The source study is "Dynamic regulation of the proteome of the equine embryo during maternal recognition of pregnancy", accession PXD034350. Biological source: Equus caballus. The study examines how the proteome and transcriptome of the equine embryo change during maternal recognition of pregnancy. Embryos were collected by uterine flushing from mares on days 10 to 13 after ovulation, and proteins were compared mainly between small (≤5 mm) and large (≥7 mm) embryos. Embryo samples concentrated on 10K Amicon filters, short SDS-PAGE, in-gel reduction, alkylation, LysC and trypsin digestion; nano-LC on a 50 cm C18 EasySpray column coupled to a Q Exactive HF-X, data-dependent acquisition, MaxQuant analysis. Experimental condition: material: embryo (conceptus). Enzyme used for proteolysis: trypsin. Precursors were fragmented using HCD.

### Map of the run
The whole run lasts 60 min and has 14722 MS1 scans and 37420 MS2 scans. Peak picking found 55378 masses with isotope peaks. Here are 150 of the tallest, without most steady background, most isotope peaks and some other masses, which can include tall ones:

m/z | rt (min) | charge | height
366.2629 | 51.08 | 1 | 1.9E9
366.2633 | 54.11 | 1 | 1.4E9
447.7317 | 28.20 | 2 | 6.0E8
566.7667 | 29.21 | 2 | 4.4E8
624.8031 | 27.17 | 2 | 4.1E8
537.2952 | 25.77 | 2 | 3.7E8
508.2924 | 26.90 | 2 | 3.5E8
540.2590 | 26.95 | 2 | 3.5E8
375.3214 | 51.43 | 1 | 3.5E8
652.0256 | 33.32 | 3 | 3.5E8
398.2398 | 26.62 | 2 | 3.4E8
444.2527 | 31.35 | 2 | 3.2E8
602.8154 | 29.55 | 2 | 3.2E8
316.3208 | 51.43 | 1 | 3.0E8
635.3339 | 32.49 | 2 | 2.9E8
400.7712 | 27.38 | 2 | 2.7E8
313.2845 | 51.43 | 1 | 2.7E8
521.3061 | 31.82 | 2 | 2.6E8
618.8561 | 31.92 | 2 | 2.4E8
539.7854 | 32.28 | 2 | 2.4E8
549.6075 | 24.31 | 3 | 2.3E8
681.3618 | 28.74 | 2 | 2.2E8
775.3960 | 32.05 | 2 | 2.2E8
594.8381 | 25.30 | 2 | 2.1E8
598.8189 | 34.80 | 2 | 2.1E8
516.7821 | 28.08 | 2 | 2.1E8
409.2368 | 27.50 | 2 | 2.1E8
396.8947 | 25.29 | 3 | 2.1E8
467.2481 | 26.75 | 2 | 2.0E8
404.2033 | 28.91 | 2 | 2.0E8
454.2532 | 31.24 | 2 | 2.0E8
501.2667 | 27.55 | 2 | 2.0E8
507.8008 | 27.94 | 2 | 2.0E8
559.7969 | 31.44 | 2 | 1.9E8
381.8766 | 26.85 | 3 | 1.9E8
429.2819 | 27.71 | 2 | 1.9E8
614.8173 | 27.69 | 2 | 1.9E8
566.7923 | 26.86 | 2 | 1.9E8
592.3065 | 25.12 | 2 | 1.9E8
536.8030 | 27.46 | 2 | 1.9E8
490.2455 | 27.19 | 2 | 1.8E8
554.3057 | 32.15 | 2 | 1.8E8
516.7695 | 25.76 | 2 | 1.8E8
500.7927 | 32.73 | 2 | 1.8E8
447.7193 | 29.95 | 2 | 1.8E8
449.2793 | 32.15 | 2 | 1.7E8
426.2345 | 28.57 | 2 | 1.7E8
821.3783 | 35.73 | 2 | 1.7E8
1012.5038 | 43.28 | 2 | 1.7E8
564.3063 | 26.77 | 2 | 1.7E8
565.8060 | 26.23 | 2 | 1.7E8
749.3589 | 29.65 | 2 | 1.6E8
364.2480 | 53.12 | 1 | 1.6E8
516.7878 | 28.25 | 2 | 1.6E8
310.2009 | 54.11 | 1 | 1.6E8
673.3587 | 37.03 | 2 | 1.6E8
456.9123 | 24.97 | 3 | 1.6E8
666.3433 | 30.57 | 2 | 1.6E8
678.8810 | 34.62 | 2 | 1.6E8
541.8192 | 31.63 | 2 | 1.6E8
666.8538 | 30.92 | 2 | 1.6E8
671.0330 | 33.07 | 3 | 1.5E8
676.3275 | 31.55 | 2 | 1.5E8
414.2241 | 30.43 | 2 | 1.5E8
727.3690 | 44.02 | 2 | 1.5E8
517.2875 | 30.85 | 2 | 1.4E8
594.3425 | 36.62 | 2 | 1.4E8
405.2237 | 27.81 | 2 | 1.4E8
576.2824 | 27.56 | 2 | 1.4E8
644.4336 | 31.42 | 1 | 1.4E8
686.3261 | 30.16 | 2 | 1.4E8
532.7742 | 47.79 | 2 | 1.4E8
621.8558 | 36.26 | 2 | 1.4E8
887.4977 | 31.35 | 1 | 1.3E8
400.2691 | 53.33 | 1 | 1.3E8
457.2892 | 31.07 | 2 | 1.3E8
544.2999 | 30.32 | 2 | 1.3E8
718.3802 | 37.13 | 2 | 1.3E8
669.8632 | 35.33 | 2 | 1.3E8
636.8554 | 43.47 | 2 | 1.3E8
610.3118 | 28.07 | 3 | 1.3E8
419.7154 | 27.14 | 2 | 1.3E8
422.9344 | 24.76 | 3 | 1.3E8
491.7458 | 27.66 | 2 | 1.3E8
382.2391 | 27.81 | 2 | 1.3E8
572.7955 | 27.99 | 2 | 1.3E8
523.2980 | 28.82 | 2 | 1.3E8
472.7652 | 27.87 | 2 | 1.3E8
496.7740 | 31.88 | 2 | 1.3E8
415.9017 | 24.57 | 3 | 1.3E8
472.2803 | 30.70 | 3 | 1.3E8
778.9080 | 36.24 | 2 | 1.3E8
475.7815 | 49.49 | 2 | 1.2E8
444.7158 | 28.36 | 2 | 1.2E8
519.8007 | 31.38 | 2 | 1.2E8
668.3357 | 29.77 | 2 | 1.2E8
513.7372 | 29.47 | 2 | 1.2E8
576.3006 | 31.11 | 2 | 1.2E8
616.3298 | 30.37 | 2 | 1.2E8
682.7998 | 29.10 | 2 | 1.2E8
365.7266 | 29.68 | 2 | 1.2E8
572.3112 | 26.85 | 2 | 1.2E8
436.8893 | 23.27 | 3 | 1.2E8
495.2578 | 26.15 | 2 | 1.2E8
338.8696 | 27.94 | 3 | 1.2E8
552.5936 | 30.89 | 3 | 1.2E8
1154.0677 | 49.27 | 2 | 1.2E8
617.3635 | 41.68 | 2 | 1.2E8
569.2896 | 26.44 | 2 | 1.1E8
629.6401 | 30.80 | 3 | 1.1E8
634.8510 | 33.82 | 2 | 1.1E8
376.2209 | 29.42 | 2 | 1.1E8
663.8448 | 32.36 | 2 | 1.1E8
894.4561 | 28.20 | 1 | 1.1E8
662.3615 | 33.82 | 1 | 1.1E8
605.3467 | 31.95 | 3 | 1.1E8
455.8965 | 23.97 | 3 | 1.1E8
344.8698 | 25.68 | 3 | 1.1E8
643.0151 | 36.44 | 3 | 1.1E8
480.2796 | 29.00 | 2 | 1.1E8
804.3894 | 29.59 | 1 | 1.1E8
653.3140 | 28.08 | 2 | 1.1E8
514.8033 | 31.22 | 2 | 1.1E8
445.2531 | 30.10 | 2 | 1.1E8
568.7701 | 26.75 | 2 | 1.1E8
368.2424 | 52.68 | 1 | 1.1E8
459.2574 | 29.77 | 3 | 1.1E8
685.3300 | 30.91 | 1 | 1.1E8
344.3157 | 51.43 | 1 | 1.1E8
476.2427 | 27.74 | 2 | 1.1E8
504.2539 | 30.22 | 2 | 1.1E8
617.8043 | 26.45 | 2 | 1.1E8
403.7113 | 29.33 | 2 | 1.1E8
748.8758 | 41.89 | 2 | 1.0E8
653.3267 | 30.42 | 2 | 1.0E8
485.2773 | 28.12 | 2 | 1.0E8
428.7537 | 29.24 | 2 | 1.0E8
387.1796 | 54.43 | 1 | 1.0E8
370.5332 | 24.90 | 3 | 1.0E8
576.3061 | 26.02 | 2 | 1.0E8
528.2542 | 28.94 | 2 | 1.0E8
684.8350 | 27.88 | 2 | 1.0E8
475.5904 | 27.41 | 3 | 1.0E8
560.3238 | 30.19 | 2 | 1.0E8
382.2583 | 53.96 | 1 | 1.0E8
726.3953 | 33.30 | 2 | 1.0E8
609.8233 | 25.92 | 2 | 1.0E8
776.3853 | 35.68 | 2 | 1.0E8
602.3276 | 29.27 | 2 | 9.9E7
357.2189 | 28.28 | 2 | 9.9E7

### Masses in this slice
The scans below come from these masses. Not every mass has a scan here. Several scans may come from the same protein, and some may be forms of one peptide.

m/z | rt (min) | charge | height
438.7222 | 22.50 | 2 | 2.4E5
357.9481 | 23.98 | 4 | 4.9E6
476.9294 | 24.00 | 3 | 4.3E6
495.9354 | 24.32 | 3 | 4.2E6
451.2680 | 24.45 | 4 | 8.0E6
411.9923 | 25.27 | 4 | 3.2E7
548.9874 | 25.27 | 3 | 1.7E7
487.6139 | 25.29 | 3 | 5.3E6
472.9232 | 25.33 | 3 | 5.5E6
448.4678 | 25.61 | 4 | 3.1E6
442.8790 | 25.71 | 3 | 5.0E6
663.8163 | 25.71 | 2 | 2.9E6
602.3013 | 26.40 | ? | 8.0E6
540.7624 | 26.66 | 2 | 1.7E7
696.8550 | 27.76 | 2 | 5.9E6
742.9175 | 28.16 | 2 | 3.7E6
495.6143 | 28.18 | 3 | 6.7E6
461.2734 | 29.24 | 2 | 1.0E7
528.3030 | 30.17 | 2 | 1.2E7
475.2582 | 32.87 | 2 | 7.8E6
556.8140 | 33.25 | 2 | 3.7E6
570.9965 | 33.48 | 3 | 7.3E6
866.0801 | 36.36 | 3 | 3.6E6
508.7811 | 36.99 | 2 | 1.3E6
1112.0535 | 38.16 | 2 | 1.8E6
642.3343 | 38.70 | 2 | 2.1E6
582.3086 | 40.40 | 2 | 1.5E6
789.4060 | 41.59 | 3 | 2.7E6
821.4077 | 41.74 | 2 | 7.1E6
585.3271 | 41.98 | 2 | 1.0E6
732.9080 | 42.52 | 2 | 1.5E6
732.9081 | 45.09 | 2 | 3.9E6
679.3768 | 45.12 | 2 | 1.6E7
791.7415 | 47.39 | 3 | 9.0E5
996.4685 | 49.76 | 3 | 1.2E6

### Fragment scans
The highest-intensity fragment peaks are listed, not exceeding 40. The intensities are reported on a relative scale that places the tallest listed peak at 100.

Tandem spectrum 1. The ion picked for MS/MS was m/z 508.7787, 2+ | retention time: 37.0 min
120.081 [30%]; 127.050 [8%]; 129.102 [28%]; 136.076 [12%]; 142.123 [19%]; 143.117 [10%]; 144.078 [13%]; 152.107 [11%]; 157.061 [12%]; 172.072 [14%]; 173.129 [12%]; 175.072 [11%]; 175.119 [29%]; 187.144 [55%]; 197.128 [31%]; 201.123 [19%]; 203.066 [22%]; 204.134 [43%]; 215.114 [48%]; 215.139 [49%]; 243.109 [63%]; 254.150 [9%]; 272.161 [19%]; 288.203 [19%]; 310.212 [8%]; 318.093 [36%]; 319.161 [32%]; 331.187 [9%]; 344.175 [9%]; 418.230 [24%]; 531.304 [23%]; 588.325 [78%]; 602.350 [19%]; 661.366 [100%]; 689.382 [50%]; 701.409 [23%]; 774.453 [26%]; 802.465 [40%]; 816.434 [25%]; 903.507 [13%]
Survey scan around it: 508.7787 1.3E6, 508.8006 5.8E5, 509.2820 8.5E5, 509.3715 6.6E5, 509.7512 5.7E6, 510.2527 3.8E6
Best candidate: (cam)-NAIPFELR, probability 85%
From: glutathione transferase (A0A5F5PNV1)
Peaks accounted for: {"120.081": "immonium F", "144.078": "a1", "172.072": "b1", "175.119": "y1", "215.114": "a2", "243.109": "b2", "288.203": "y2", "331.187": "y5(2+)", "661.366": "y5", "774.453": "y6"}

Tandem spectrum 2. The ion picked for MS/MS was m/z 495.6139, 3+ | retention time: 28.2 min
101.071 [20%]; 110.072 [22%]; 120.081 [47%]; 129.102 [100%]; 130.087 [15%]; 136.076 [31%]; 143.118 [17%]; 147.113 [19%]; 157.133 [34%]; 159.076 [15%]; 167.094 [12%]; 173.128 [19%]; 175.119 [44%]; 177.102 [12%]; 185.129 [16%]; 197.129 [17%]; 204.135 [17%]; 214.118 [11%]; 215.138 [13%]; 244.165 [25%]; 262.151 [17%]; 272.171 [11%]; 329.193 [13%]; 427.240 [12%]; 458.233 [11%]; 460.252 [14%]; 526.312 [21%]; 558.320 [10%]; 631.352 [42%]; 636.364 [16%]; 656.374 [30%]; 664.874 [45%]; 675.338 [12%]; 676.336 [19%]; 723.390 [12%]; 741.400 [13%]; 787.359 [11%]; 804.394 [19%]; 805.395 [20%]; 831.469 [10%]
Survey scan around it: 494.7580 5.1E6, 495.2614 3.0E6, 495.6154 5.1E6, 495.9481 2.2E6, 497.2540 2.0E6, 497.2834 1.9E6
Best candidate: (cam)-RVGGVQSLGGTGALR, probability 60%
From: Aspartate aminotransferase, cytoplasmic (GOT1, P08906), if the peptide is right
Peaks accounted for: {"101.071": "immonium Q", "175.119": "y1", "177.102": "b3-NH3(2+)", "214.118": "internal VGG", "427.240": "b4", "526.312": "b5", "558.320": "y12(2+)", "631.352": "y7", "636.364": "y14(2+)", "723.390": "b7-H2O", "741.400": "b7", "831.469": "y9"}

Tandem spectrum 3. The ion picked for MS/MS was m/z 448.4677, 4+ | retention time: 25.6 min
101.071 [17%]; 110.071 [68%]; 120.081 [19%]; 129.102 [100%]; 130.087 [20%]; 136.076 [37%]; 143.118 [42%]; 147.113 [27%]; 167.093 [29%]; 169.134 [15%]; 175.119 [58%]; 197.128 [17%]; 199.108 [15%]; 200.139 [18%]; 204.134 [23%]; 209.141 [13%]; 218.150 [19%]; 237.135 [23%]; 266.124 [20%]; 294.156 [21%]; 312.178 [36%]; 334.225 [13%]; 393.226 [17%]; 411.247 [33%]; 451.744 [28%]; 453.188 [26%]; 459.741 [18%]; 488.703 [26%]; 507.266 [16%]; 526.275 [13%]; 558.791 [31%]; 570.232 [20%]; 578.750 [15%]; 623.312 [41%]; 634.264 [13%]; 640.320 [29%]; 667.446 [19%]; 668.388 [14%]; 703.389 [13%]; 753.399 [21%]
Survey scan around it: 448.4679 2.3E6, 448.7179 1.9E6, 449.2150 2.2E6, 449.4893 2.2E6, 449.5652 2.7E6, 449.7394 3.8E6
Best candidate: HQADVC(cam)H(cam)AYQIVHR, probability 40% or HQAD(cam)VC(cam)HAYQIVHR, probability 20% or (cam)-HQADVC(cam)HAYQIVHR, probability 5%
Positional isomers that this scan does not fully resolve.
From: Legumain (LGMN, F6QSX9), if the peptide is right
Peaks accounted for under the best match: {"101.071": "immonium Q", "110.071": "immonium H", "136.076": "immonium Y", "175.119": "y1", "266.124": "b2", "312.178": "y2", "411.247": "y3", "453.188": "b7(2+)", "488.703": "b8(2+)", "570.232": "b9(2+)", "634.264": "b10(2+)"}

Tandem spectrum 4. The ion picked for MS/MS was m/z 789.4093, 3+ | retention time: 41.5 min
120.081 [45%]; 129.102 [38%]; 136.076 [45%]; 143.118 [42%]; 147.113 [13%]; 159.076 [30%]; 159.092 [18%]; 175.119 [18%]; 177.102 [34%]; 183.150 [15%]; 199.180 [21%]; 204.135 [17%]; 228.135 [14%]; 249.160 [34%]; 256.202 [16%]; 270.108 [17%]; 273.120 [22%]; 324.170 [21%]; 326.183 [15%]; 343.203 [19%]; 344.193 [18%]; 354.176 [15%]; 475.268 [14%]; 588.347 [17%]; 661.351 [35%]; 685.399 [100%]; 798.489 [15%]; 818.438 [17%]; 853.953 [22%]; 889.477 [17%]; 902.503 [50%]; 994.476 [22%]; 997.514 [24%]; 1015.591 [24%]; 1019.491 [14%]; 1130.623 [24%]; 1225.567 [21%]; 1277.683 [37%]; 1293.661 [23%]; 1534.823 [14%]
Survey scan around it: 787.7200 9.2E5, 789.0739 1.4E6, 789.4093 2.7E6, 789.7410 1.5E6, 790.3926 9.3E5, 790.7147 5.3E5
Best candidate: GTGGVDTAATGSIFDISNLDRLGK selected as M+1, probability 99%
From: Creatine kinase U-type, mitochondrial (CKMT1B, F6TCR6)
Peaks accounted for: {"120.081": "immonium F", "129.102": "y1-H2O", "147.113": "y1", "159.076": "b2", "204.135": "y2", "273.120": "b4", "354.176": "b5-H2O", "588.347": "y5", "818.438": "y15(2+)", "853.953": "y16(2+)", "889.477": "y17(2+)", "902.503": "y8", "997.514": "y19(2+)", "1015.591": "y9", "1130.623": "y10", "1277.683": "y11", "1534.823": "y14"}

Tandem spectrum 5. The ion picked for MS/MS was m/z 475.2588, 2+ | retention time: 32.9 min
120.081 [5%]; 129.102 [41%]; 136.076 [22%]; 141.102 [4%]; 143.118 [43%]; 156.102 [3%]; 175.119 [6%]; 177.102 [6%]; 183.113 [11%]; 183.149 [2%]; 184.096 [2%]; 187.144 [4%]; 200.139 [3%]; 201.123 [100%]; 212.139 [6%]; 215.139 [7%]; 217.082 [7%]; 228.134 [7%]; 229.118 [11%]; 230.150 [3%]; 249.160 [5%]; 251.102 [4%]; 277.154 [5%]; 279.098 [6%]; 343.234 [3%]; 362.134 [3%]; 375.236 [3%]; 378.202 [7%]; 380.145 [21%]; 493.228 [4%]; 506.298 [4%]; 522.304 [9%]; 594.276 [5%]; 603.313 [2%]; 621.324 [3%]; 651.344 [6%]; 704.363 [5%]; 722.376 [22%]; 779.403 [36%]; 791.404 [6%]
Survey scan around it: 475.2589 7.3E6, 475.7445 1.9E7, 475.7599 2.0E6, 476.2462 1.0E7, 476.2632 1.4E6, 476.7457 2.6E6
Best candidate: (cam)-IGAEFLSR, probability 85%
From: Aspartate aminotransferase, cytoplasmic (GOT1, P08906)
Peaks accounted for: {"120.081": "immonium F", "143.118": "a1", "175.119": "y1", "200.139": "a2", "228.134": "b2", "375.236": "y3", "522.304": "y4", "651.344": "y5", "722.376": "y6", "779.403": "y7"}

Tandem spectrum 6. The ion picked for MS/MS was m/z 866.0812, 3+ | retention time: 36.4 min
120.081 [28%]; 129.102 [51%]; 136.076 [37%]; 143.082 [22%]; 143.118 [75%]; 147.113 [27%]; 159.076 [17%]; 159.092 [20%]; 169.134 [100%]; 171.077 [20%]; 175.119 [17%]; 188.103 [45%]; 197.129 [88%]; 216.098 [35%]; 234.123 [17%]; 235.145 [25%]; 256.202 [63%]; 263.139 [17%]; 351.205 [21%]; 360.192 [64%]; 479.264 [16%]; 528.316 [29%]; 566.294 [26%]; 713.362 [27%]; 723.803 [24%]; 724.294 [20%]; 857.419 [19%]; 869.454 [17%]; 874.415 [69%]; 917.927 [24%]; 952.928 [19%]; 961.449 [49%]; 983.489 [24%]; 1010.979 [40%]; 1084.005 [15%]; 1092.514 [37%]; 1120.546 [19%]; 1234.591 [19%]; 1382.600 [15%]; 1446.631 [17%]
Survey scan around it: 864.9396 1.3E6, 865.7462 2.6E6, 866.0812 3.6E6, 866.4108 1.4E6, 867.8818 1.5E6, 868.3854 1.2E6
Best candidate: NTPVYVSSPTWENHNGVFSGAGFK selected as M+1, probability 99%
From: Aspartate aminotransferase, cytoplasmic (GOT1, P08906)
Peaks accounted for: {"120.081": "immonium F", "129.102": "y1-H2O", "136.076": "immonium Y", "147.113": "y1", "159.092": "immonium W", "169.134": "internal PV-CO", "188.103": "a2", "197.129": "internal PV", "216.098": "b2", "235.145": "internal VY-CO", "263.139": "internal VY", "351.205": "y3", "360.192": "internal PVY", "479.264": "y5", "566.294": "y6", "713.362": "y7", "869.454": "y9", "874.415": "y16(2+)", "917.927": "y17(2+)", "952.928": "y18-NH3(2+)", "961.449": "y18(2+)", "983.489": "y10", "1010.979": "y19(2+)", "1084.005": "y20-NH3(2+)", "1092.514": "y20(2+)", "1120.546": "y11", "1234.591": "y12"}

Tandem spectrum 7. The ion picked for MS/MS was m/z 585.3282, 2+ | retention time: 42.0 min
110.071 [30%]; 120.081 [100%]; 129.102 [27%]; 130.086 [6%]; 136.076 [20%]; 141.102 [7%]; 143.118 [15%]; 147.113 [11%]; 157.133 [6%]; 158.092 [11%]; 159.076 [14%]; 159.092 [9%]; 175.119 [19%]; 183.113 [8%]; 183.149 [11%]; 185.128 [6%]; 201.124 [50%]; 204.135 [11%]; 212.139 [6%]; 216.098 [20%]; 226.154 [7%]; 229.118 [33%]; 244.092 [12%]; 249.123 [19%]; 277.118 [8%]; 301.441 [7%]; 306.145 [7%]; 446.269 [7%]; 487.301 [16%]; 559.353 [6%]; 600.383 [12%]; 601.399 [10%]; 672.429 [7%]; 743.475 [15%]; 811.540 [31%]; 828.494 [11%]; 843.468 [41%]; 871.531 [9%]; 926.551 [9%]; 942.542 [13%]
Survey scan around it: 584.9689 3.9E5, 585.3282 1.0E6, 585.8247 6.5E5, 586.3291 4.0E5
Best candidate: D(cam)ADPILISLR, probability 25% or (cam)-DADPILISLR, probability 15%
Positional isomers that this scan does not fully resolve.
From: Coronin (CORO1B, F7CVF5), if the peptide is right
Peaks accounted for under the best match: {"158.092": "y1-NH3", "175.119": "y1", "216.098": "a2", "244.092": "b2", "601.399": "y5", "811.540": "y7", "926.551": "y8"}

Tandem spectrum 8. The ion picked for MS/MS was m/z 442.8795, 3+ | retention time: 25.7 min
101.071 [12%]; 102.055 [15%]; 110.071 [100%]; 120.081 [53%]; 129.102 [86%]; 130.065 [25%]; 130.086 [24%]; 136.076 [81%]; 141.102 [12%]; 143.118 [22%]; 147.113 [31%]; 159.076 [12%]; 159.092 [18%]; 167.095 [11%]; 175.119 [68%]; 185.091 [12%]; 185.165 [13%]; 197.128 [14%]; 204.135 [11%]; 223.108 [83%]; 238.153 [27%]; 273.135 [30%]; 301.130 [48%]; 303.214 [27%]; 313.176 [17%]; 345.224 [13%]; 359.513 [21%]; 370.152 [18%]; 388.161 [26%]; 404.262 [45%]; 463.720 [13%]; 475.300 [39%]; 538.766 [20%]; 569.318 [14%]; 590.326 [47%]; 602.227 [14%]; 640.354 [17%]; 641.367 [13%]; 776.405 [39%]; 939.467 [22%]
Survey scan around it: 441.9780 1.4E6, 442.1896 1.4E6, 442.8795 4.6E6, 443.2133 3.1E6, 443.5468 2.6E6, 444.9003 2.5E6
Best candidate: SYHYWDATKR, probability 99%
From: Aspartate aminotransferase, cytoplasmic (GOT1, P08906)
Peaks accounted for: {"110.071": "immonium H", "136.076": "immonium Y", "159.092": "immonium W", "175.119": "y1", "223.108": "a2", "238.153": "y4(2+)", "273.135": "internal YH-CO", "301.130": "internal YH", "303.214": "y2", "359.513": "y8(3+)", "370.152": "b3-H2O", "388.161": "b3", "404.262": "y3", "475.300": "y4", "538.766": "y8(2+)", "590.326": "y5", "776.405": "y6", "939.467": "y7"}

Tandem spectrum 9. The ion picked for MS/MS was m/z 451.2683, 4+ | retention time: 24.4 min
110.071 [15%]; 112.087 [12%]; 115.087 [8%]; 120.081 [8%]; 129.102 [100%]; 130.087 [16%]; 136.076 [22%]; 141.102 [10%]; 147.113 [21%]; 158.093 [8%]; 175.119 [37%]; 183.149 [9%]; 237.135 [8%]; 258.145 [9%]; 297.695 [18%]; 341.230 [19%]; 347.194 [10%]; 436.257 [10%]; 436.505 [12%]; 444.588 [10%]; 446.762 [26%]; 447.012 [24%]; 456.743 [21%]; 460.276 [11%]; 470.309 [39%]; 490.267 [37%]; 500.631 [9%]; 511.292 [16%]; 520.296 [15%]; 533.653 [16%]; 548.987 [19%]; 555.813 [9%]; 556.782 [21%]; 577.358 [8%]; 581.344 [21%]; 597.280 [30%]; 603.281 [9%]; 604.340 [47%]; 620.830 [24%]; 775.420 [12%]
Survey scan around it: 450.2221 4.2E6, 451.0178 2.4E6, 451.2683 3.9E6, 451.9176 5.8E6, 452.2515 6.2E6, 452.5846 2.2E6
Best candidate: RIAPRPAC(cam)GPVRPVVR selected as M+1, probability 99%
From: 60S ribosomal protein L13 (RPL13, F6ZX61)
Peaks accounted for: {"112.087": "immonium R-NH3", "158.093": "y1-NH3", "175.119": "y1", "297.695": "b5(2+)", "341.230": "b3", "444.588": "b12(3+)", "446.762": "parent-NH3(4+)", "447.012": "parent-NH3(4+) iso1", "470.309": "y4", "490.267": "b9(2+)", "511.292": "y14(3+)", "520.296": "y9(2+)", "548.987": "y15(3+)", "555.813": "y10(2+)", "577.358": "b5-NH3", "604.340": "y11(2+)"}

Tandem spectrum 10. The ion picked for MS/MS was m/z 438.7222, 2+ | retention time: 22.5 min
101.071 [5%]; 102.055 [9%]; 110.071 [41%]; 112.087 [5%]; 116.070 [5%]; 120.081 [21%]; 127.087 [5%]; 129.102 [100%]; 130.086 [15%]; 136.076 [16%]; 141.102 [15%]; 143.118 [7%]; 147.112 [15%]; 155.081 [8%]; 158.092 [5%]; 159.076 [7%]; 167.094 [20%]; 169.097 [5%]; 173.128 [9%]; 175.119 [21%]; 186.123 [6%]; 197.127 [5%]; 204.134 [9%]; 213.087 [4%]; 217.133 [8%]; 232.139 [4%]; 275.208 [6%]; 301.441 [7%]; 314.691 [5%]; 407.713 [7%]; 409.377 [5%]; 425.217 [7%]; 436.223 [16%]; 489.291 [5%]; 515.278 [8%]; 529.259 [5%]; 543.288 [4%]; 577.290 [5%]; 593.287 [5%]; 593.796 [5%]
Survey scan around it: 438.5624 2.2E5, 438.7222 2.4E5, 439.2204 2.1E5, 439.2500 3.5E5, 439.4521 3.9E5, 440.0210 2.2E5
Best candidate: no reliable match

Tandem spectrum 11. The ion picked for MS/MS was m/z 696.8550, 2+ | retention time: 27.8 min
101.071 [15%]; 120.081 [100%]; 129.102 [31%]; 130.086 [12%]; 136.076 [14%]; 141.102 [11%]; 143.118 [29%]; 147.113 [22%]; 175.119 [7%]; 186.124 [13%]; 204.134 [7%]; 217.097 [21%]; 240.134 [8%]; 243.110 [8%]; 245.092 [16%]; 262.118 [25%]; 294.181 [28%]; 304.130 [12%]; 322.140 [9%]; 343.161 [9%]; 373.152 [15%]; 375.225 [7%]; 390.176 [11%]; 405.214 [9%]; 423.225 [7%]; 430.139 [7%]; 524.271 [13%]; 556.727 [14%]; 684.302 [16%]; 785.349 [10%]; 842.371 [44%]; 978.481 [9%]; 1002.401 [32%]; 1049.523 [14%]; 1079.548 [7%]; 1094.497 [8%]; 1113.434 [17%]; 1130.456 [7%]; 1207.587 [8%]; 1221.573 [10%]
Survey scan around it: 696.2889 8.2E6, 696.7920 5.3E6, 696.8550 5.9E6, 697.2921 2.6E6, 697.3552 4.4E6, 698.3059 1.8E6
Best candidate: unknown

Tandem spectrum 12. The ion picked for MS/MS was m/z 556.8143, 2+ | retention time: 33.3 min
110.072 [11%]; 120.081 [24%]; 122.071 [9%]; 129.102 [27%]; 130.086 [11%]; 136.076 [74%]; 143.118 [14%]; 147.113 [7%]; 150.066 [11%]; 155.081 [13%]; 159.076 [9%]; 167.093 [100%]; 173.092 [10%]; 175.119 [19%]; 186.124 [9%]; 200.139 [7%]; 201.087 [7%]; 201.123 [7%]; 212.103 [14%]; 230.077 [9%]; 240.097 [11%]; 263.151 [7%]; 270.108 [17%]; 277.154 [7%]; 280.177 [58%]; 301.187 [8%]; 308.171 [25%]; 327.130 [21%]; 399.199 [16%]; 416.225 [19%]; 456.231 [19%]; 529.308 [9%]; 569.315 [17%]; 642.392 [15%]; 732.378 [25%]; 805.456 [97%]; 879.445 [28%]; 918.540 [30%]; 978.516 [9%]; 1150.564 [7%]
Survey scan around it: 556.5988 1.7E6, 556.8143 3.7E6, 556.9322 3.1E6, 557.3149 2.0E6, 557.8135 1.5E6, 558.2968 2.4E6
Best candidate: (cam)-HIYLLPSGR, probability 50% or H(cam)IYLLPSGR, probability 40%
Positional isomers that this scan does not fully resolve.
From: Aspartate aminotransferase, cytoplasmic (GOT1, P08906)
Peaks accounted for under the best match: {"110.072": "immonium H", "136.076": "immonium Y", "167.093": "a1", "175.119": "y1", "277.154": "internal IY", "280.177": "a2", "308.171": "b2", "399.199": "y4-NH3", "416.225": "y4", "529.308": "y5", "642.392": "y6", "805.456": "y7", "918.540": "y8"}

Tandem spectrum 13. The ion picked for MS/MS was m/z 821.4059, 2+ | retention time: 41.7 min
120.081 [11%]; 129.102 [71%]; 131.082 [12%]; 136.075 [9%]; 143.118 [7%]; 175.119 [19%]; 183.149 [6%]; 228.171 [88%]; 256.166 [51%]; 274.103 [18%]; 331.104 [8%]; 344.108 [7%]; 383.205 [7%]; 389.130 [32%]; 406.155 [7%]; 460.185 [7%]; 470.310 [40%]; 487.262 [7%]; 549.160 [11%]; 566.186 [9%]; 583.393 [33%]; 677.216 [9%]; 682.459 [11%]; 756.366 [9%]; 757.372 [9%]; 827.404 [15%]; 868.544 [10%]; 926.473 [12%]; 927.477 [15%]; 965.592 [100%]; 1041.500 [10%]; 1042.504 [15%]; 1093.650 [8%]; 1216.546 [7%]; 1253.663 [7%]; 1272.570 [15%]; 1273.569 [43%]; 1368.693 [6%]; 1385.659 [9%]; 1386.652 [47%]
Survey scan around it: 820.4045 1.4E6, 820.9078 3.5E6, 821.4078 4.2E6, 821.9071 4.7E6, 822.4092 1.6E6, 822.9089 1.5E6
Best candidate: TD(cam)DC(cam)QPWVLPVVR, probability 35% or (cam)-TDDC(cam)QPWVLPVVR, probability 35%
Positional isomers that this scan does not fully resolve.
From: Aspartate aminotransferase, cytoplasmic (GOT1, P08906), if the peptide is right
Peaks accounted for under the best match: {"175.119": "y1", "274.103": "b2", "383.205": "internal PWV", "389.130": "b3", "470.310": "y4", "549.160": "b4", "583.393": "y5", "677.216": "b5", "682.459": "y6", "868.544": "y7", "965.592": "y8", "1093.650": "y9"}

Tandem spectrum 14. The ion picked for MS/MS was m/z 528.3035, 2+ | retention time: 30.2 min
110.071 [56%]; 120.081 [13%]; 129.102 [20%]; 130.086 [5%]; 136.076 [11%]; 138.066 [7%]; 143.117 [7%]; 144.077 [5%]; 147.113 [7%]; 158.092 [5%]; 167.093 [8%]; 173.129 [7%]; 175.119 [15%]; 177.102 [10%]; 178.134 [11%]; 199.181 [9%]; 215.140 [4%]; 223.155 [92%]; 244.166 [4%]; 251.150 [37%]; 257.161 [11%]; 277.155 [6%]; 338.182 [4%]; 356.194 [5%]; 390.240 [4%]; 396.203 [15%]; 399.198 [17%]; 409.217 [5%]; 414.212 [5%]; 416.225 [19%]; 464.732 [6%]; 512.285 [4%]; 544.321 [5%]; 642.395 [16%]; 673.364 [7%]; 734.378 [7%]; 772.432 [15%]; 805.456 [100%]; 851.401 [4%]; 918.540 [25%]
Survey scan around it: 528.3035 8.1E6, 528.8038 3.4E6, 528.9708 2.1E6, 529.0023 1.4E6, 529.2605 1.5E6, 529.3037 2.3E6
Best candidate: HIYLLPSGR, probability 99%
From: Aspartate aminotransferase, cytoplasmic (GOT1, P08906)
Peaks accounted for: {"110.071": "immonium H", "136.076": "immonium Y", "158.092": "y1-NH3", "175.119": "y1", "223.155": "a2", "251.150": "b2", "277.155": "internal IY", "390.240": "internal IYL", "396.203": "b3-H2O", "399.198": "y4-NH3", "414.212": "b3", "416.225": "y4", "512.285": "y5-NH3", "642.395": "y6", "805.456": "y7", "918.540": "y8"}

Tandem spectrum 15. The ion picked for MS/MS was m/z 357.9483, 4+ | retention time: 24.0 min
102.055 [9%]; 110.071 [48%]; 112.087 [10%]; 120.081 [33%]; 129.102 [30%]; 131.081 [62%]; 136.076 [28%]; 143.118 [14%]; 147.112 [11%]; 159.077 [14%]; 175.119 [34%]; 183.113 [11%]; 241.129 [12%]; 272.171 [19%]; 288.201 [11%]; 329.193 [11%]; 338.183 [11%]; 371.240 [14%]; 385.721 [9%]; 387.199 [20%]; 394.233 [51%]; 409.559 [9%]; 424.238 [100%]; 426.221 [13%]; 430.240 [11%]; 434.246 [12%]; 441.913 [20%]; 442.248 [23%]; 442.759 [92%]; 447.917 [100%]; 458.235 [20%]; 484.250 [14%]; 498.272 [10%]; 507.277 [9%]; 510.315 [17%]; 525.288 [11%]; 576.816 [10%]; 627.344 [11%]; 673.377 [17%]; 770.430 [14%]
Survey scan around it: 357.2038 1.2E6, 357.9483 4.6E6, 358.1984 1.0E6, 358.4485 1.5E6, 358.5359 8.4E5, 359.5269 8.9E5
Best candidate: SATREPPYRVPR, probability 99%
From: Matrin-3 (MATR3, A0A3Q2H0Y6)
Peaks accounted for: {"102.055": "immonium E", "112.087": "immonium R-NH3", "131.081": "a2", "136.076": "immonium Y", "159.077": "b2", "175.119": "y1", "272.171": "y2", "329.193": "internal ATR", "371.240": "y3", "385.721": "y6-NH3(2+)", "387.199": "internal TRE", "394.233": "y6(2+)", "424.238": "y10(3+)", "434.246": "y7-NH3(2+)", "442.759": "y7(2+)", "447.917": "y11(3+)", "458.235": "internal ATRE", "484.250": "internal TREP", "498.272": "y8-H2O(2+)", "507.277": "y8(2+)", "510.315": "y4-NH3", "576.816": "y9-NH3(2+)", "627.344": "y10-NH3(2+)", "673.377": "y5-NH3", "770.430": "y6-NH3"}

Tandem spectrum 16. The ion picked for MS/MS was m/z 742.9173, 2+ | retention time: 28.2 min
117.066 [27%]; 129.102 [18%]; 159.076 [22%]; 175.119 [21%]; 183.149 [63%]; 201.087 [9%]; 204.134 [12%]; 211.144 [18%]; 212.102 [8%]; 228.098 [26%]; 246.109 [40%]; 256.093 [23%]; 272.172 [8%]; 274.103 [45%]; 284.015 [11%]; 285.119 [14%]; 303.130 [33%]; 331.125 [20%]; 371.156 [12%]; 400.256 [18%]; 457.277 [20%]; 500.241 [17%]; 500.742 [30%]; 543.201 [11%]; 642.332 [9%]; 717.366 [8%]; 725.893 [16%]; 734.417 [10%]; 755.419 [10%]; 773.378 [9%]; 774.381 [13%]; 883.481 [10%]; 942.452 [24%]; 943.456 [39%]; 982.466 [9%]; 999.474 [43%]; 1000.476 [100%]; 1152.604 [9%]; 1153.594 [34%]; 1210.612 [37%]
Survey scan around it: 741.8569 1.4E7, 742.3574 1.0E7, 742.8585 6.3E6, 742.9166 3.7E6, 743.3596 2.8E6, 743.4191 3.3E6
Best candidate: not identified

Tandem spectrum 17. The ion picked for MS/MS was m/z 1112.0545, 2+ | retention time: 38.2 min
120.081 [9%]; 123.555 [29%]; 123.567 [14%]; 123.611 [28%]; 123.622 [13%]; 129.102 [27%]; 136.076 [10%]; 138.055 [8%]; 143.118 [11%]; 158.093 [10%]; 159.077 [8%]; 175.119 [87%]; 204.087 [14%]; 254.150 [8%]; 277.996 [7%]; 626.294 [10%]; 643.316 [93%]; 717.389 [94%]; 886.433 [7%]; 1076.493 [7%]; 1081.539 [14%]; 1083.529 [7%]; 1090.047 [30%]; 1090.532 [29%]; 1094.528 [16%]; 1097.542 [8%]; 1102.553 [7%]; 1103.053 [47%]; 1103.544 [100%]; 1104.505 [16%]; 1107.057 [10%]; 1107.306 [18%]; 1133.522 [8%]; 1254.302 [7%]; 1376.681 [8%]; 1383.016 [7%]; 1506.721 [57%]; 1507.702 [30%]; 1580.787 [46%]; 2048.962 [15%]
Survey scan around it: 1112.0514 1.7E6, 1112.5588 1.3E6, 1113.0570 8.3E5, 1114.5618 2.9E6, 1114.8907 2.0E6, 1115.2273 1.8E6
Best candidate: RGTGGVDTAATGSIFDISNLDR, probability 60%
From: Creatine kinase U-type, mitochondrial (CKMT1B, F6TCR6), if the peptide is right
Peaks accounted for: {"120.081": "immonium F", "158.093": "y1-NH3", "159.077": "internal GT", "175.119": "y1", "626.294": "b7-NH3", "643.316": "b7", "717.389": "y6", "886.433": "b10", "1103.053": "parent-H2O(2+)", "1103.544": "parent-NH3(2+)", "1506.721": "b16", "1580.787": "y15", "2048.962": "b21"}

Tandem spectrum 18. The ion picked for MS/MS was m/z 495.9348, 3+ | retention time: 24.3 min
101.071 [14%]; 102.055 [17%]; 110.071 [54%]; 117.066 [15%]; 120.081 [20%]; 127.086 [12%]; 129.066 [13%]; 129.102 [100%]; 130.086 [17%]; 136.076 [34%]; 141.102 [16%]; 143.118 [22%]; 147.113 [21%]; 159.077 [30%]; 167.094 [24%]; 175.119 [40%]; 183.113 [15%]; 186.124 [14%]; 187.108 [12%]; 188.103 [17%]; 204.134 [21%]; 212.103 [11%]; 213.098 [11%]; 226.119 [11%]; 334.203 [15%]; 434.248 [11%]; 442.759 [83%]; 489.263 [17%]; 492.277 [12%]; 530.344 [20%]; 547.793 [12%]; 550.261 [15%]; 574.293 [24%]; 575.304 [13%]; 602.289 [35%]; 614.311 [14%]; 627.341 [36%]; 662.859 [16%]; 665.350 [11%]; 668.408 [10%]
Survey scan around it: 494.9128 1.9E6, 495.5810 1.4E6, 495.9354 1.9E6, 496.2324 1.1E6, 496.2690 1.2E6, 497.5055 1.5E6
Best candidate: unidentified

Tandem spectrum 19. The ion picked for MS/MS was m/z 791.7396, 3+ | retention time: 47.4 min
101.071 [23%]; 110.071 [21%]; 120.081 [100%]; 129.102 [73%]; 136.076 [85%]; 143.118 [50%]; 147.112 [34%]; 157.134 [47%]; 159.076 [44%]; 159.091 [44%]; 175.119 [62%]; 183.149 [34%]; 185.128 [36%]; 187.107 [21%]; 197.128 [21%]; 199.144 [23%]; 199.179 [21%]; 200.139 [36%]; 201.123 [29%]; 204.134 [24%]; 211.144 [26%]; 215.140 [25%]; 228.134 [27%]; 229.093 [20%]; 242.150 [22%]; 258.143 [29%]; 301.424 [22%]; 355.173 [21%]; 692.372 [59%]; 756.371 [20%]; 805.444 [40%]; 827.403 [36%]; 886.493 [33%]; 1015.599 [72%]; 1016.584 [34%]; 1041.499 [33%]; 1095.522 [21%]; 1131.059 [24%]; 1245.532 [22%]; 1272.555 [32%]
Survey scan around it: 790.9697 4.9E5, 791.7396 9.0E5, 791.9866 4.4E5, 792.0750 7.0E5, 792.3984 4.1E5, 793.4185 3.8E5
Best candidate: IAN(deam)DSSLNHEYLPILGLAEFR, probability 45% or IANDSSLN(deam)HEYLPILGLAEFR, probability 40%
Positional isomers that this scan does not fully resolve.
From: Aspartate aminotransferase, cytoplasmic (GOT1, P08906) (or a close relative)
Peaks accounted for under the best match: {"110.071": "immonium H", "120.081": "immonium F", "136.076": "immonium Y", "157.134": "a2", "175.119": "y1", "185.128": "b2", "242.150": "internal GLA", "692.372": "y6", "805.444": "y7", "1015.599": "y9", "1245.532": "b11"}

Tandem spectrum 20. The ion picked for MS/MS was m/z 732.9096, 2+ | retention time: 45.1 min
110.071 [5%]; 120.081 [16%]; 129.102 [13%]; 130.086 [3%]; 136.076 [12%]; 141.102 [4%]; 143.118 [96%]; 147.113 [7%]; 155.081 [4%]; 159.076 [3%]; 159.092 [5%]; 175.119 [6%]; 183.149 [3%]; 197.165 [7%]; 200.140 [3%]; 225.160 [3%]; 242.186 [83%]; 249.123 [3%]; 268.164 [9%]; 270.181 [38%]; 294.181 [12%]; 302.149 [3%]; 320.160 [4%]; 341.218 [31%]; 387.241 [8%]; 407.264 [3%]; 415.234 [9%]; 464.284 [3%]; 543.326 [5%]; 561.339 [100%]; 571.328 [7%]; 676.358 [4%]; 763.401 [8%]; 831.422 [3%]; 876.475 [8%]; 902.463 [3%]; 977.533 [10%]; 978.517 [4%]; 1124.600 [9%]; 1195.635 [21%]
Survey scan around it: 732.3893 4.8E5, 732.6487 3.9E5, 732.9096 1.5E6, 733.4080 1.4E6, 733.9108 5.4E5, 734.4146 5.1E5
Best candidate: (cam)-IVAFTLSDPGLFK, probability 70%
From: Aspartate aminotransferase, cytoplasmic (GOT1, P08906), if the peptide is right
Peaks accounted for: {"120.081": "immonium F", "129.102": "y1-H2O", "130.086": "y1-NH3", "143.118": "a1", "147.113": "y1", "155.081": "internal PG", "242.186": "a2", "249.123": "internal FT", "268.164": "internal PGL", "270.181": "b2", "294.181": "y2", "302.149": "internal AFT-H2O", "320.160": "internal AFT", "341.218": "b3", "407.264": "y3", "415.234": "internal PGLF", "464.284": "y4", "561.339": "y5", "571.328": "b5-H2O", "676.358": "y6", "763.401": "y7", "876.475": "y8", "977.533": "y9", "1124.600": "y10", "1195.635": "y11"}

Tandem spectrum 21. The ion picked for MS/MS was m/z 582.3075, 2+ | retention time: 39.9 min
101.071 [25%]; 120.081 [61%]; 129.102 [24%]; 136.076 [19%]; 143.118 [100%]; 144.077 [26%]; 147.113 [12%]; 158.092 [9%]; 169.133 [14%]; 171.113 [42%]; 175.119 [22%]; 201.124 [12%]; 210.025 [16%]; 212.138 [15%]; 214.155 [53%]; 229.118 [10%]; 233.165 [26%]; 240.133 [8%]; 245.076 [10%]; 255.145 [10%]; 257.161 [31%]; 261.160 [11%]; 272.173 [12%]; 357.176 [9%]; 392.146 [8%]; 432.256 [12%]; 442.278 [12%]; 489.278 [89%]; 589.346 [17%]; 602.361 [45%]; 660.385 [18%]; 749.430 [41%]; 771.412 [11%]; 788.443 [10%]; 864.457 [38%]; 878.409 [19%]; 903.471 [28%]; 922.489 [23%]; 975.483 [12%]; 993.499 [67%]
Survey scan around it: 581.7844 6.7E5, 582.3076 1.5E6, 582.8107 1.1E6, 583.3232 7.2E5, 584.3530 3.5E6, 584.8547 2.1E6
Best candidate: AVEDFLGSLGR, probability 99%
From: Presequence protease, mitochondrial (PITRM1, A0A9L0SK33)
Peaks accounted for: {"120.081": "immonium F", "143.118": "a2", "158.092": "y1-NH3", "171.113": "b2", "175.119": "y1", "201.124": "internal SL", "229.118": "internal VE", "245.076": "internal ED", "392.146": "internal EDF", "432.256": "y4", "489.278": "y5", "602.361": "y6", "749.430": "y7", "864.457": "y8", "975.483": "y9-H2O", "993.499": "y9"}
Probable co-eluting peptide: LFDQAFGLPR [z=2] - b2 261.160, y2 272.173, y4 442.278, y5 589.346, y6 660.385, y7 788.443, y8 903.471

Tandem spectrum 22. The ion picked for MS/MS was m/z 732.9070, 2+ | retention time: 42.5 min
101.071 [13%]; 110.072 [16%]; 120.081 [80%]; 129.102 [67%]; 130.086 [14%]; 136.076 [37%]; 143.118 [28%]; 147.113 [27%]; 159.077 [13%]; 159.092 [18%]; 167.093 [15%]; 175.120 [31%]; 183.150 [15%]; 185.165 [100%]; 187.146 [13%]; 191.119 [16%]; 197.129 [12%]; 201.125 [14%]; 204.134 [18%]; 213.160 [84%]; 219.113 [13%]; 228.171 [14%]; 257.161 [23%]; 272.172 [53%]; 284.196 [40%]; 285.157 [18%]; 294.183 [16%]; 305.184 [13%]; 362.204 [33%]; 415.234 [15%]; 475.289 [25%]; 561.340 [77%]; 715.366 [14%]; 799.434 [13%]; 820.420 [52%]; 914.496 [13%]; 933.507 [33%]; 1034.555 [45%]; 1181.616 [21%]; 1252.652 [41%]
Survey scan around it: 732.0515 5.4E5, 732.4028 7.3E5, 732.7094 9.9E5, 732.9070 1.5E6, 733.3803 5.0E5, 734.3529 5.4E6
Best candidate: IVAFTLSD(cam)PGLFK, probability 75%
From: Aspartate aminotransferase, cytoplasmic (GOT1, P08906), if the peptide is right
Peaks accounted for: {"120.081": "immonium F", "129.102": "y1-H2O", "130.086": "y1-NH3", "147.113": "y1", "185.165": "a2", "191.119": "internal AF-CO", "201.125": "internal LS", "213.160": "b2", "219.113": "internal AF", "284.196": "b3", "294.183": "y2", "415.234": "internal PGLF", "561.340": "y5", "820.420": "y7", "933.507": "y8", "1034.555": "y9", "1181.616": "y10", "1252.652": "y11"}

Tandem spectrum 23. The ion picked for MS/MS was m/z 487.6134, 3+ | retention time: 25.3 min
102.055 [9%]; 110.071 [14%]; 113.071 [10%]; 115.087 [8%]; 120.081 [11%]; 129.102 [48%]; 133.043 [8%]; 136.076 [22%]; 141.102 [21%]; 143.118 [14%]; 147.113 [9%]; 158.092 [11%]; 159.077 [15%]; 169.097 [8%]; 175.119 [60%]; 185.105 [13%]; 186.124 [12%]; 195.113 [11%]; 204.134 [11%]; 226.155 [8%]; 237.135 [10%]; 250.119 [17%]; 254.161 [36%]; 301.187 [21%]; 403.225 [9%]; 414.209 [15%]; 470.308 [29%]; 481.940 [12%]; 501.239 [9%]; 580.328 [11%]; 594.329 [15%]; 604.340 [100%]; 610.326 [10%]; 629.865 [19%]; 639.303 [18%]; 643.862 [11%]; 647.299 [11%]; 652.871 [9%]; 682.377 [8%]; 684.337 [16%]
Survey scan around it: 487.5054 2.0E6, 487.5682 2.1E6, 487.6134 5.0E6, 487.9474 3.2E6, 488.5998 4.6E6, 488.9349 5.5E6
Best candidate: PRPAC(cam)GPVRPVVR, probability 85%
From: 60S ribosomal protein L13 (RPL13, F6ZX61)
Peaks accounted for: {"133.043": "immonium C(cam)", "141.102": "internal PA-CO", "158.092": "y1-NH3", "169.097": "internal PA", "175.119": "y1", "237.135": "b2-NH3", "254.161": "b2", "470.308": "y4", "481.940": "parent-NH3(3+)", "594.329": "b11(2+)", "604.340": "y11(2+)", "639.303": "b6", "643.862": "b12(2+)"}

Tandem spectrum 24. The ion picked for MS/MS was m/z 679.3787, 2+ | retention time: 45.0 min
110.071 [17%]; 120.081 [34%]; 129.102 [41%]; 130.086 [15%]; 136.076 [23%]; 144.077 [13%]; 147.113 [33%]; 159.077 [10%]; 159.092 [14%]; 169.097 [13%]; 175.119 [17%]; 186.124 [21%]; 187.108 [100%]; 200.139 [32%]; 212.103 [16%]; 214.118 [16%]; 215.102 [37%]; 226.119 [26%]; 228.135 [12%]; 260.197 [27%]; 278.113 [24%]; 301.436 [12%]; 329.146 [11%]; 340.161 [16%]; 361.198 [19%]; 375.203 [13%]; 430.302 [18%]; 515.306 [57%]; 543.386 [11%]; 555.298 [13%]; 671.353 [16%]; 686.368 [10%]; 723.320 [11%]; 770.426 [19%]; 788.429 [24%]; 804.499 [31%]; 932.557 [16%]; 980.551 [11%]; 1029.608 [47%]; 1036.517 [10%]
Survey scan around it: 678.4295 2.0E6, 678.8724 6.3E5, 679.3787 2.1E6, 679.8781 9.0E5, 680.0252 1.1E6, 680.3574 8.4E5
Best candidate: DVNPQNFLAVLK, probability 99%
From: Legumain (LGMN, F6QSX9)
Peaks accounted for: {"120.081": "immonium F", "129.102": "y1-H2O", "130.086": "y1-NH3", "147.113": "y1", "186.124": "internal VN-CO", "187.108": "a2", "212.103": "internal NP", "214.118": "internal VN", "215.102": "b2", "226.119": "internal PQ", "260.197": "y2", "329.146": "b3", "340.161": "internal NPQ", "375.203": "internal NFL", "430.302": "y4", "515.306": "y9(2+)", "543.386": "y5", "671.353": "internal PQNFLA", "804.499": "y7", "932.557": "y8", "1029.608": "y9"}

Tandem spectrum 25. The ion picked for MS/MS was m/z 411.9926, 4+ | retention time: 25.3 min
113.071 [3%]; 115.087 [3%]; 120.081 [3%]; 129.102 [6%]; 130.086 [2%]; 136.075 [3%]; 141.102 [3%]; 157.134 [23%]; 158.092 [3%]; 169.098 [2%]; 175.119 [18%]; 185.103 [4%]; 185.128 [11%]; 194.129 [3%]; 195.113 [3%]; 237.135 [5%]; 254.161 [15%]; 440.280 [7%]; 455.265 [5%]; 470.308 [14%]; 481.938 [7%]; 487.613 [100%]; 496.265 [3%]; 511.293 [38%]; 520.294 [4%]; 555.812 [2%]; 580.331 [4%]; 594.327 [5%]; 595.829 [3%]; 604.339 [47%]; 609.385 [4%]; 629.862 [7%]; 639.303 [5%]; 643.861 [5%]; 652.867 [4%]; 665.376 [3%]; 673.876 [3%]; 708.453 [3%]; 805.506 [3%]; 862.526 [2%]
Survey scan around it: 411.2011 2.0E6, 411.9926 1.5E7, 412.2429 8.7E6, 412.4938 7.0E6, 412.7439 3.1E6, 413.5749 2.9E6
Relative to scan 23, this peptide measures about 184.12 Da heavier. The two peak together, so the shorter may have broken off the longer in the ion source. The peaks in common include that scan's y1, y4 and y11(2+).
Best candidate: IAPRPAC(cam)GPVRPVVR, probability 99%
From: 60S ribosomal protein L13 (RPL13, F6ZX61)
Peaks accounted for: {"141.102": "internal AP-CO", "157.134": "a2", "158.092": "y1-NH3", "169.098": "internal AP", "175.119": "y1", "185.128": "b2", "254.161": "internal PR", "440.280": "y8(2+)", "455.265": "y12(3+)", "470.308": "y4", "487.613": "y13(3+)", "511.293": "y14(3+)", "520.294": "y9(2+)", "555.812": "y10(2+)", "595.829": "y11-NH3(2+)", "604.339": "y11(2+)", "609.385": "y5-NH3", "639.303": "internal PRPAC(cam)G", "673.876": "y12-NH3(2+)", "708.453": "y6-NH3", "805.506": "y7-NH3", "862.526": "y8-NH3"}

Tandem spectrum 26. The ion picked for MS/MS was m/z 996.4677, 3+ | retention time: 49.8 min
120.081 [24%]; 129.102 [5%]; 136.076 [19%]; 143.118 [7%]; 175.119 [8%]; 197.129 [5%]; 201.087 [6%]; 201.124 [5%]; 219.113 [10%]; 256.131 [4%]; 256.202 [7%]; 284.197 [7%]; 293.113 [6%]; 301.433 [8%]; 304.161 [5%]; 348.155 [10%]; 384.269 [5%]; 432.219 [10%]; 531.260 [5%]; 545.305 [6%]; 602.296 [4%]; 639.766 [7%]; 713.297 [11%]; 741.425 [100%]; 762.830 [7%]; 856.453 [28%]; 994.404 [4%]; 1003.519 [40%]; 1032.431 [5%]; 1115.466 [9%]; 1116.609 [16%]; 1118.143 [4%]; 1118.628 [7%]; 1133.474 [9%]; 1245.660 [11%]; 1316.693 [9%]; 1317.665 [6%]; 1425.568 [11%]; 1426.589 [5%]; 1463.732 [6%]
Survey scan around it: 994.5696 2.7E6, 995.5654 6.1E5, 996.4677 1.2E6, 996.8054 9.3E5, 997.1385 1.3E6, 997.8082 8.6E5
Best candidate: (carb)-TVGMVAGDEETYEVFAELFDPVIQER, probability 25%
From: Creatine kinase U-type, mitochondrial (CKMT1B, F6TCR6), if the peptide is right
Peaks accounted for: {"120.081": "immonium F", "136.076": "immonium Y", "175.119": "y1", "197.129": "internal PV", "201.087": "internal AE", "219.113": "internal FA", "293.113": "internal YE", "304.161": "y2", "348.155": "internal FAE", "432.219": "y3", "531.260": "b5", "545.305": "y4", "602.296": "b6", "741.425": "y6", "856.453": "y7", "1003.519": "y8", "1032.431": "b10", "1115.466": "b11-H2O", "1116.609": "y9", "1133.474": "b11", "1245.660": "y10", "1316.693": "y11", "1425.568": "b13"}

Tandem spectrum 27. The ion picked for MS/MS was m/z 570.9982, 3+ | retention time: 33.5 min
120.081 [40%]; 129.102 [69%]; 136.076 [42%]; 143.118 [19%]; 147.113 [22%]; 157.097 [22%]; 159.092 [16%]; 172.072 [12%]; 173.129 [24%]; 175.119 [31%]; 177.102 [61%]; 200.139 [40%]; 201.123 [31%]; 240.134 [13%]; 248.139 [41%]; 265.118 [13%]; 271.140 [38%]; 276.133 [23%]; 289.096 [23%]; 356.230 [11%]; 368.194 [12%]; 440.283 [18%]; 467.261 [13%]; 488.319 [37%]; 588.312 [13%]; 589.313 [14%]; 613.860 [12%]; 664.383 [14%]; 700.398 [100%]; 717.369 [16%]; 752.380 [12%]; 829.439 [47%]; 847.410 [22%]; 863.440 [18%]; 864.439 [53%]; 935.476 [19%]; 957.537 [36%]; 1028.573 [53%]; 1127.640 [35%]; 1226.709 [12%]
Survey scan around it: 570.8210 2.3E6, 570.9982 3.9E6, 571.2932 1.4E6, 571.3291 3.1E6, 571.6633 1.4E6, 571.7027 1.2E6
Best candidate: VGNLTVVAKEPDSILR, probability 99%
From: Aspartate aminotransferase, cytoplasmic (GOT1, P08906)
Peaks accounted for: {"129.102": "a2", "157.097": "b2", "172.072": "internal GN", "173.129": "internal TV-CO", "175.119": "y1", "200.139": "internal AK", "201.123": "internal TV", "271.140": "b3", "467.261": "b5-H2O", "488.319": "y4", "613.860": "y11(2+)", "664.383": "y12(2+)", "700.398": "y6", "829.439": "y7", "957.537": "y8", "1028.573": "y9", "1127.640": "y10", "1226.709": "y11"}

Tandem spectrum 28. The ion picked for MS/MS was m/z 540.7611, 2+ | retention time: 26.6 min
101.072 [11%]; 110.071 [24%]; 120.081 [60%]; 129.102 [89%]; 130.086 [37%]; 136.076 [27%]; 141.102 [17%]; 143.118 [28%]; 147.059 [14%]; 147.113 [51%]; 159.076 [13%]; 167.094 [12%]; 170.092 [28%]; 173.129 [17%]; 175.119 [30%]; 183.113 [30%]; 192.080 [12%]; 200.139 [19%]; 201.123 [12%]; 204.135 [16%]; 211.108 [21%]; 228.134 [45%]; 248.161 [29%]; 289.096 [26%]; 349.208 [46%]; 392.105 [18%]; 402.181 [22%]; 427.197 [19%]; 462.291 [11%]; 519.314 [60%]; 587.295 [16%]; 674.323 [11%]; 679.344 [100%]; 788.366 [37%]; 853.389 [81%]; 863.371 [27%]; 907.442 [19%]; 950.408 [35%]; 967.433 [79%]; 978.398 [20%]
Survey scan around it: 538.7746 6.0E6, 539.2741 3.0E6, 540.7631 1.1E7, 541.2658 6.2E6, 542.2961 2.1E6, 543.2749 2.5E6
Best candidate: unassigned

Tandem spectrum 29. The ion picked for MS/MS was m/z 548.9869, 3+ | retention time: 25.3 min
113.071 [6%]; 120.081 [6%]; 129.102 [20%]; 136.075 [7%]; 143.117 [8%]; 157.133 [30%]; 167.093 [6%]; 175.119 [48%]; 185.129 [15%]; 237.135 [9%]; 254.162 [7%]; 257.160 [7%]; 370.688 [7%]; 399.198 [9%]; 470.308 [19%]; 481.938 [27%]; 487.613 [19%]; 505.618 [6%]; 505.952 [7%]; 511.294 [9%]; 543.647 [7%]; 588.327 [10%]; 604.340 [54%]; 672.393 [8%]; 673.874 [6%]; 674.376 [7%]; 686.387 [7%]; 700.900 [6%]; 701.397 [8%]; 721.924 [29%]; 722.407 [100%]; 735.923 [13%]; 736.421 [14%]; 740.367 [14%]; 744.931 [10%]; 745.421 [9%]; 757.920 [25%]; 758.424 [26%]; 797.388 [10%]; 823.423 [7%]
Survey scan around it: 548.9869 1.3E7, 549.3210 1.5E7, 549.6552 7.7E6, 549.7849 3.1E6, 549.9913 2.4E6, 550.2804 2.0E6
The same neutral mass as scan 25, in a different charge state and at about the same time. The peaks in common include scan 25's b2, y1, y4, y11(2+), y13(3+) and y14(3+).
Best candidate: IAPRPAC(cam)GPVRPVVR, probability 90%
From: 60S ribosomal protein L13 (RPL13, F6ZX61)
Peaks accounted for: {"157.133": "a2", "175.119": "y1", "185.129": "b2", "254.162": "internal PR", "257.160": "y2-NH3", "470.308": "y4", "487.613": "y13(3+)", "511.294": "y14(3+)", "588.327": "b11(2+)", "604.340": "y11(2+)", "673.874": "y12-NH3(2+)", "674.376": "y12-NH3(2+) iso1", "686.387": "b13(2+)", "722.407": "y13-NH3(2+)", "735.923": "b14(2+)", "736.421": "b14(2+) iso1", "757.920": "y14-NH3(2+)", "758.424": "y14-NH3(2+) iso1", "823.423": "b8"}

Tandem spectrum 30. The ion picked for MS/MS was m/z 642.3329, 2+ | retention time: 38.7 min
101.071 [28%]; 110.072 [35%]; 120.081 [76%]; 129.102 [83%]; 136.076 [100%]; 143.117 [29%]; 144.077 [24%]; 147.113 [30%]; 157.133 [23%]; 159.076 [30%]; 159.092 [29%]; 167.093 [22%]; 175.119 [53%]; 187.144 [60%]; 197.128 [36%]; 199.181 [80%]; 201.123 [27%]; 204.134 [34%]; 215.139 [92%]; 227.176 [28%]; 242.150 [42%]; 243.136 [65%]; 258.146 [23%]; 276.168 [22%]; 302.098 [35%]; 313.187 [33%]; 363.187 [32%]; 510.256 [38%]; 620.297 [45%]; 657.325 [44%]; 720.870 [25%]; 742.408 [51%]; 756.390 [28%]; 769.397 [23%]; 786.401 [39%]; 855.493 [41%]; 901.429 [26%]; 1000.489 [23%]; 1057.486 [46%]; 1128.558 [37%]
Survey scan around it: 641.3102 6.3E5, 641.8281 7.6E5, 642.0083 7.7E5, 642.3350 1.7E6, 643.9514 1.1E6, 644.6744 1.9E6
Best candidate: LLDE(cam)VFFSEK, probability 35% or LLD(cam)EVFFSEK, probability 35%
Positional isomers that this scan does not fully resolve.
From: Proteasome subunit alpha type (PSMA4, F6Z688), if the peptide is right
Peaks accounted for under the best match: {"120.081": "immonium F", "129.102": "y1-H2O", "147.113": "y1", "199.181": "a2", "227.176": "b2", "258.146": "y2-H2O", "363.187": "y3", "510.256": "y4", "657.325": "y5", "756.390": "y6", "1057.486": "y8"}

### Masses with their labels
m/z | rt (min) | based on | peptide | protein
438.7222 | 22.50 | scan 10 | unlabelled | -
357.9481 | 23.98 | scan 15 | SATREPPYRVPR | MATR3
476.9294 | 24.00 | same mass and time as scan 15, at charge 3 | SATREPPYRVPR | MATR3
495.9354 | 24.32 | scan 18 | unlabelled | -
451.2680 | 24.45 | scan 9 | RIAPRPAC(cam)GPVRPVVR selected as M+1 | RPL13
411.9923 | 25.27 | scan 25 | IAPRPAC(cam)GPVRPVVR | RPL13
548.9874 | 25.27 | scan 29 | IAPRPAC(cam)GPVRPVVR | RPL13
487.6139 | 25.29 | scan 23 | PRPAC(cam)GPVRPVVR | RPL13
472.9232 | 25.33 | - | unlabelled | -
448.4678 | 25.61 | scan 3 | HQADVC(cam)H(cam)AYQIVHR (only a guess) | LGMN, if the peptide is right
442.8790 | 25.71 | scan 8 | SYHYWDATKR | GOT1
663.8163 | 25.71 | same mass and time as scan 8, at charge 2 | SYHYWDATKR | GOT1
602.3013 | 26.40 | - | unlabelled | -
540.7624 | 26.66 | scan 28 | unlabelled | -
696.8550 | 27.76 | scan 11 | unlabelled | -
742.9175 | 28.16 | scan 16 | unlabelled | -
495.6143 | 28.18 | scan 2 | (cam)-RVGGVQSLGGTGALR (uncertain) | GOT1, if the peptide is right
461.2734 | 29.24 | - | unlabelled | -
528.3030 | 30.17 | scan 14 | HIYLLPSGR | GOT1
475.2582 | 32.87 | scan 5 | (cam)-IGAEFLSR | GOT1
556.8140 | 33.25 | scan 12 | (cam)-HIYLLPSGR (site uncertain) | GOT1
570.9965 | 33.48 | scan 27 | VGNLTVVAKEPDSILR | GOT1
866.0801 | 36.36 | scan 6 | NTPVYVSSPTWENHNGVFSGAGFK selected as M+1 | GOT1
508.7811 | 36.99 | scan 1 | (cam)-NAIPFELR | glutathione transferase (A0A5F5PNV1)
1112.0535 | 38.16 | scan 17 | RGTGGVDTAATGSIFDISNLDR (uncertain) | CKMT1B, if the peptide is right
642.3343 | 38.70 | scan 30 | LLDE(cam)VFFSEK (only a guess) | PSMA4, if the peptide is right
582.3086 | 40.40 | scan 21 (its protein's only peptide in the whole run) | AVEDFLGSLGR | PITRM1 (rests on one peptide)
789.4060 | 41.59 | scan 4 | GTGGVDTAATGSIFDISNLDRLGK selected as M+1 | CKMT1B
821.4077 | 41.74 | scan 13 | TD(cam)DC(cam)QPWVLPVVR (only a guess) | GOT1, if the peptide is right
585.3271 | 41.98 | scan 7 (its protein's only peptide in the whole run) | D(cam)ADPILISLR (only a guess) | CORO1B, if the peptide is right (rests on one peptide)
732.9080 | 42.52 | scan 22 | IVAFTLSD(cam)PGLFK (uncertain) | GOT1, if the peptide is right
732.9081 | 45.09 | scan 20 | (cam)-IVAFTLSDPGLFK (uncertain) | GOT1, if the peptide is right
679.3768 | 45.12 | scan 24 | DVNPQNFLAVLK | LGMN
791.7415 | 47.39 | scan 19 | IAN(deam)DSSLNHEYLPILGLAEFR (site uncertain) | GOT1 (or a close relative)
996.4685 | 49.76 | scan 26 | (carb)-TVGMVAGDEETYEVFAELFDPVIQER (only a guess) | CKMT1B, if the peptide is right

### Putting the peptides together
- Scans 5, 6, 8, 12, 14, 19 and 27: 6 peptides of Aspartate aminotransferase, cytoplasmic (GOT1, P08906). These scans cover residues 61-81, 115-122, 131-154, 158-167, 268-283 and 379-387 of its 413 residues. 1 of the peptides could also come from a close relative. Scans 2, 13, 20 and 22 may belong here too.
- Scans 9, 23, 25 and 29: 3 peptides of 60S ribosomal protein L13 (RPL13, F6ZX61). These scans cover residues 45-60 of its 211 residues.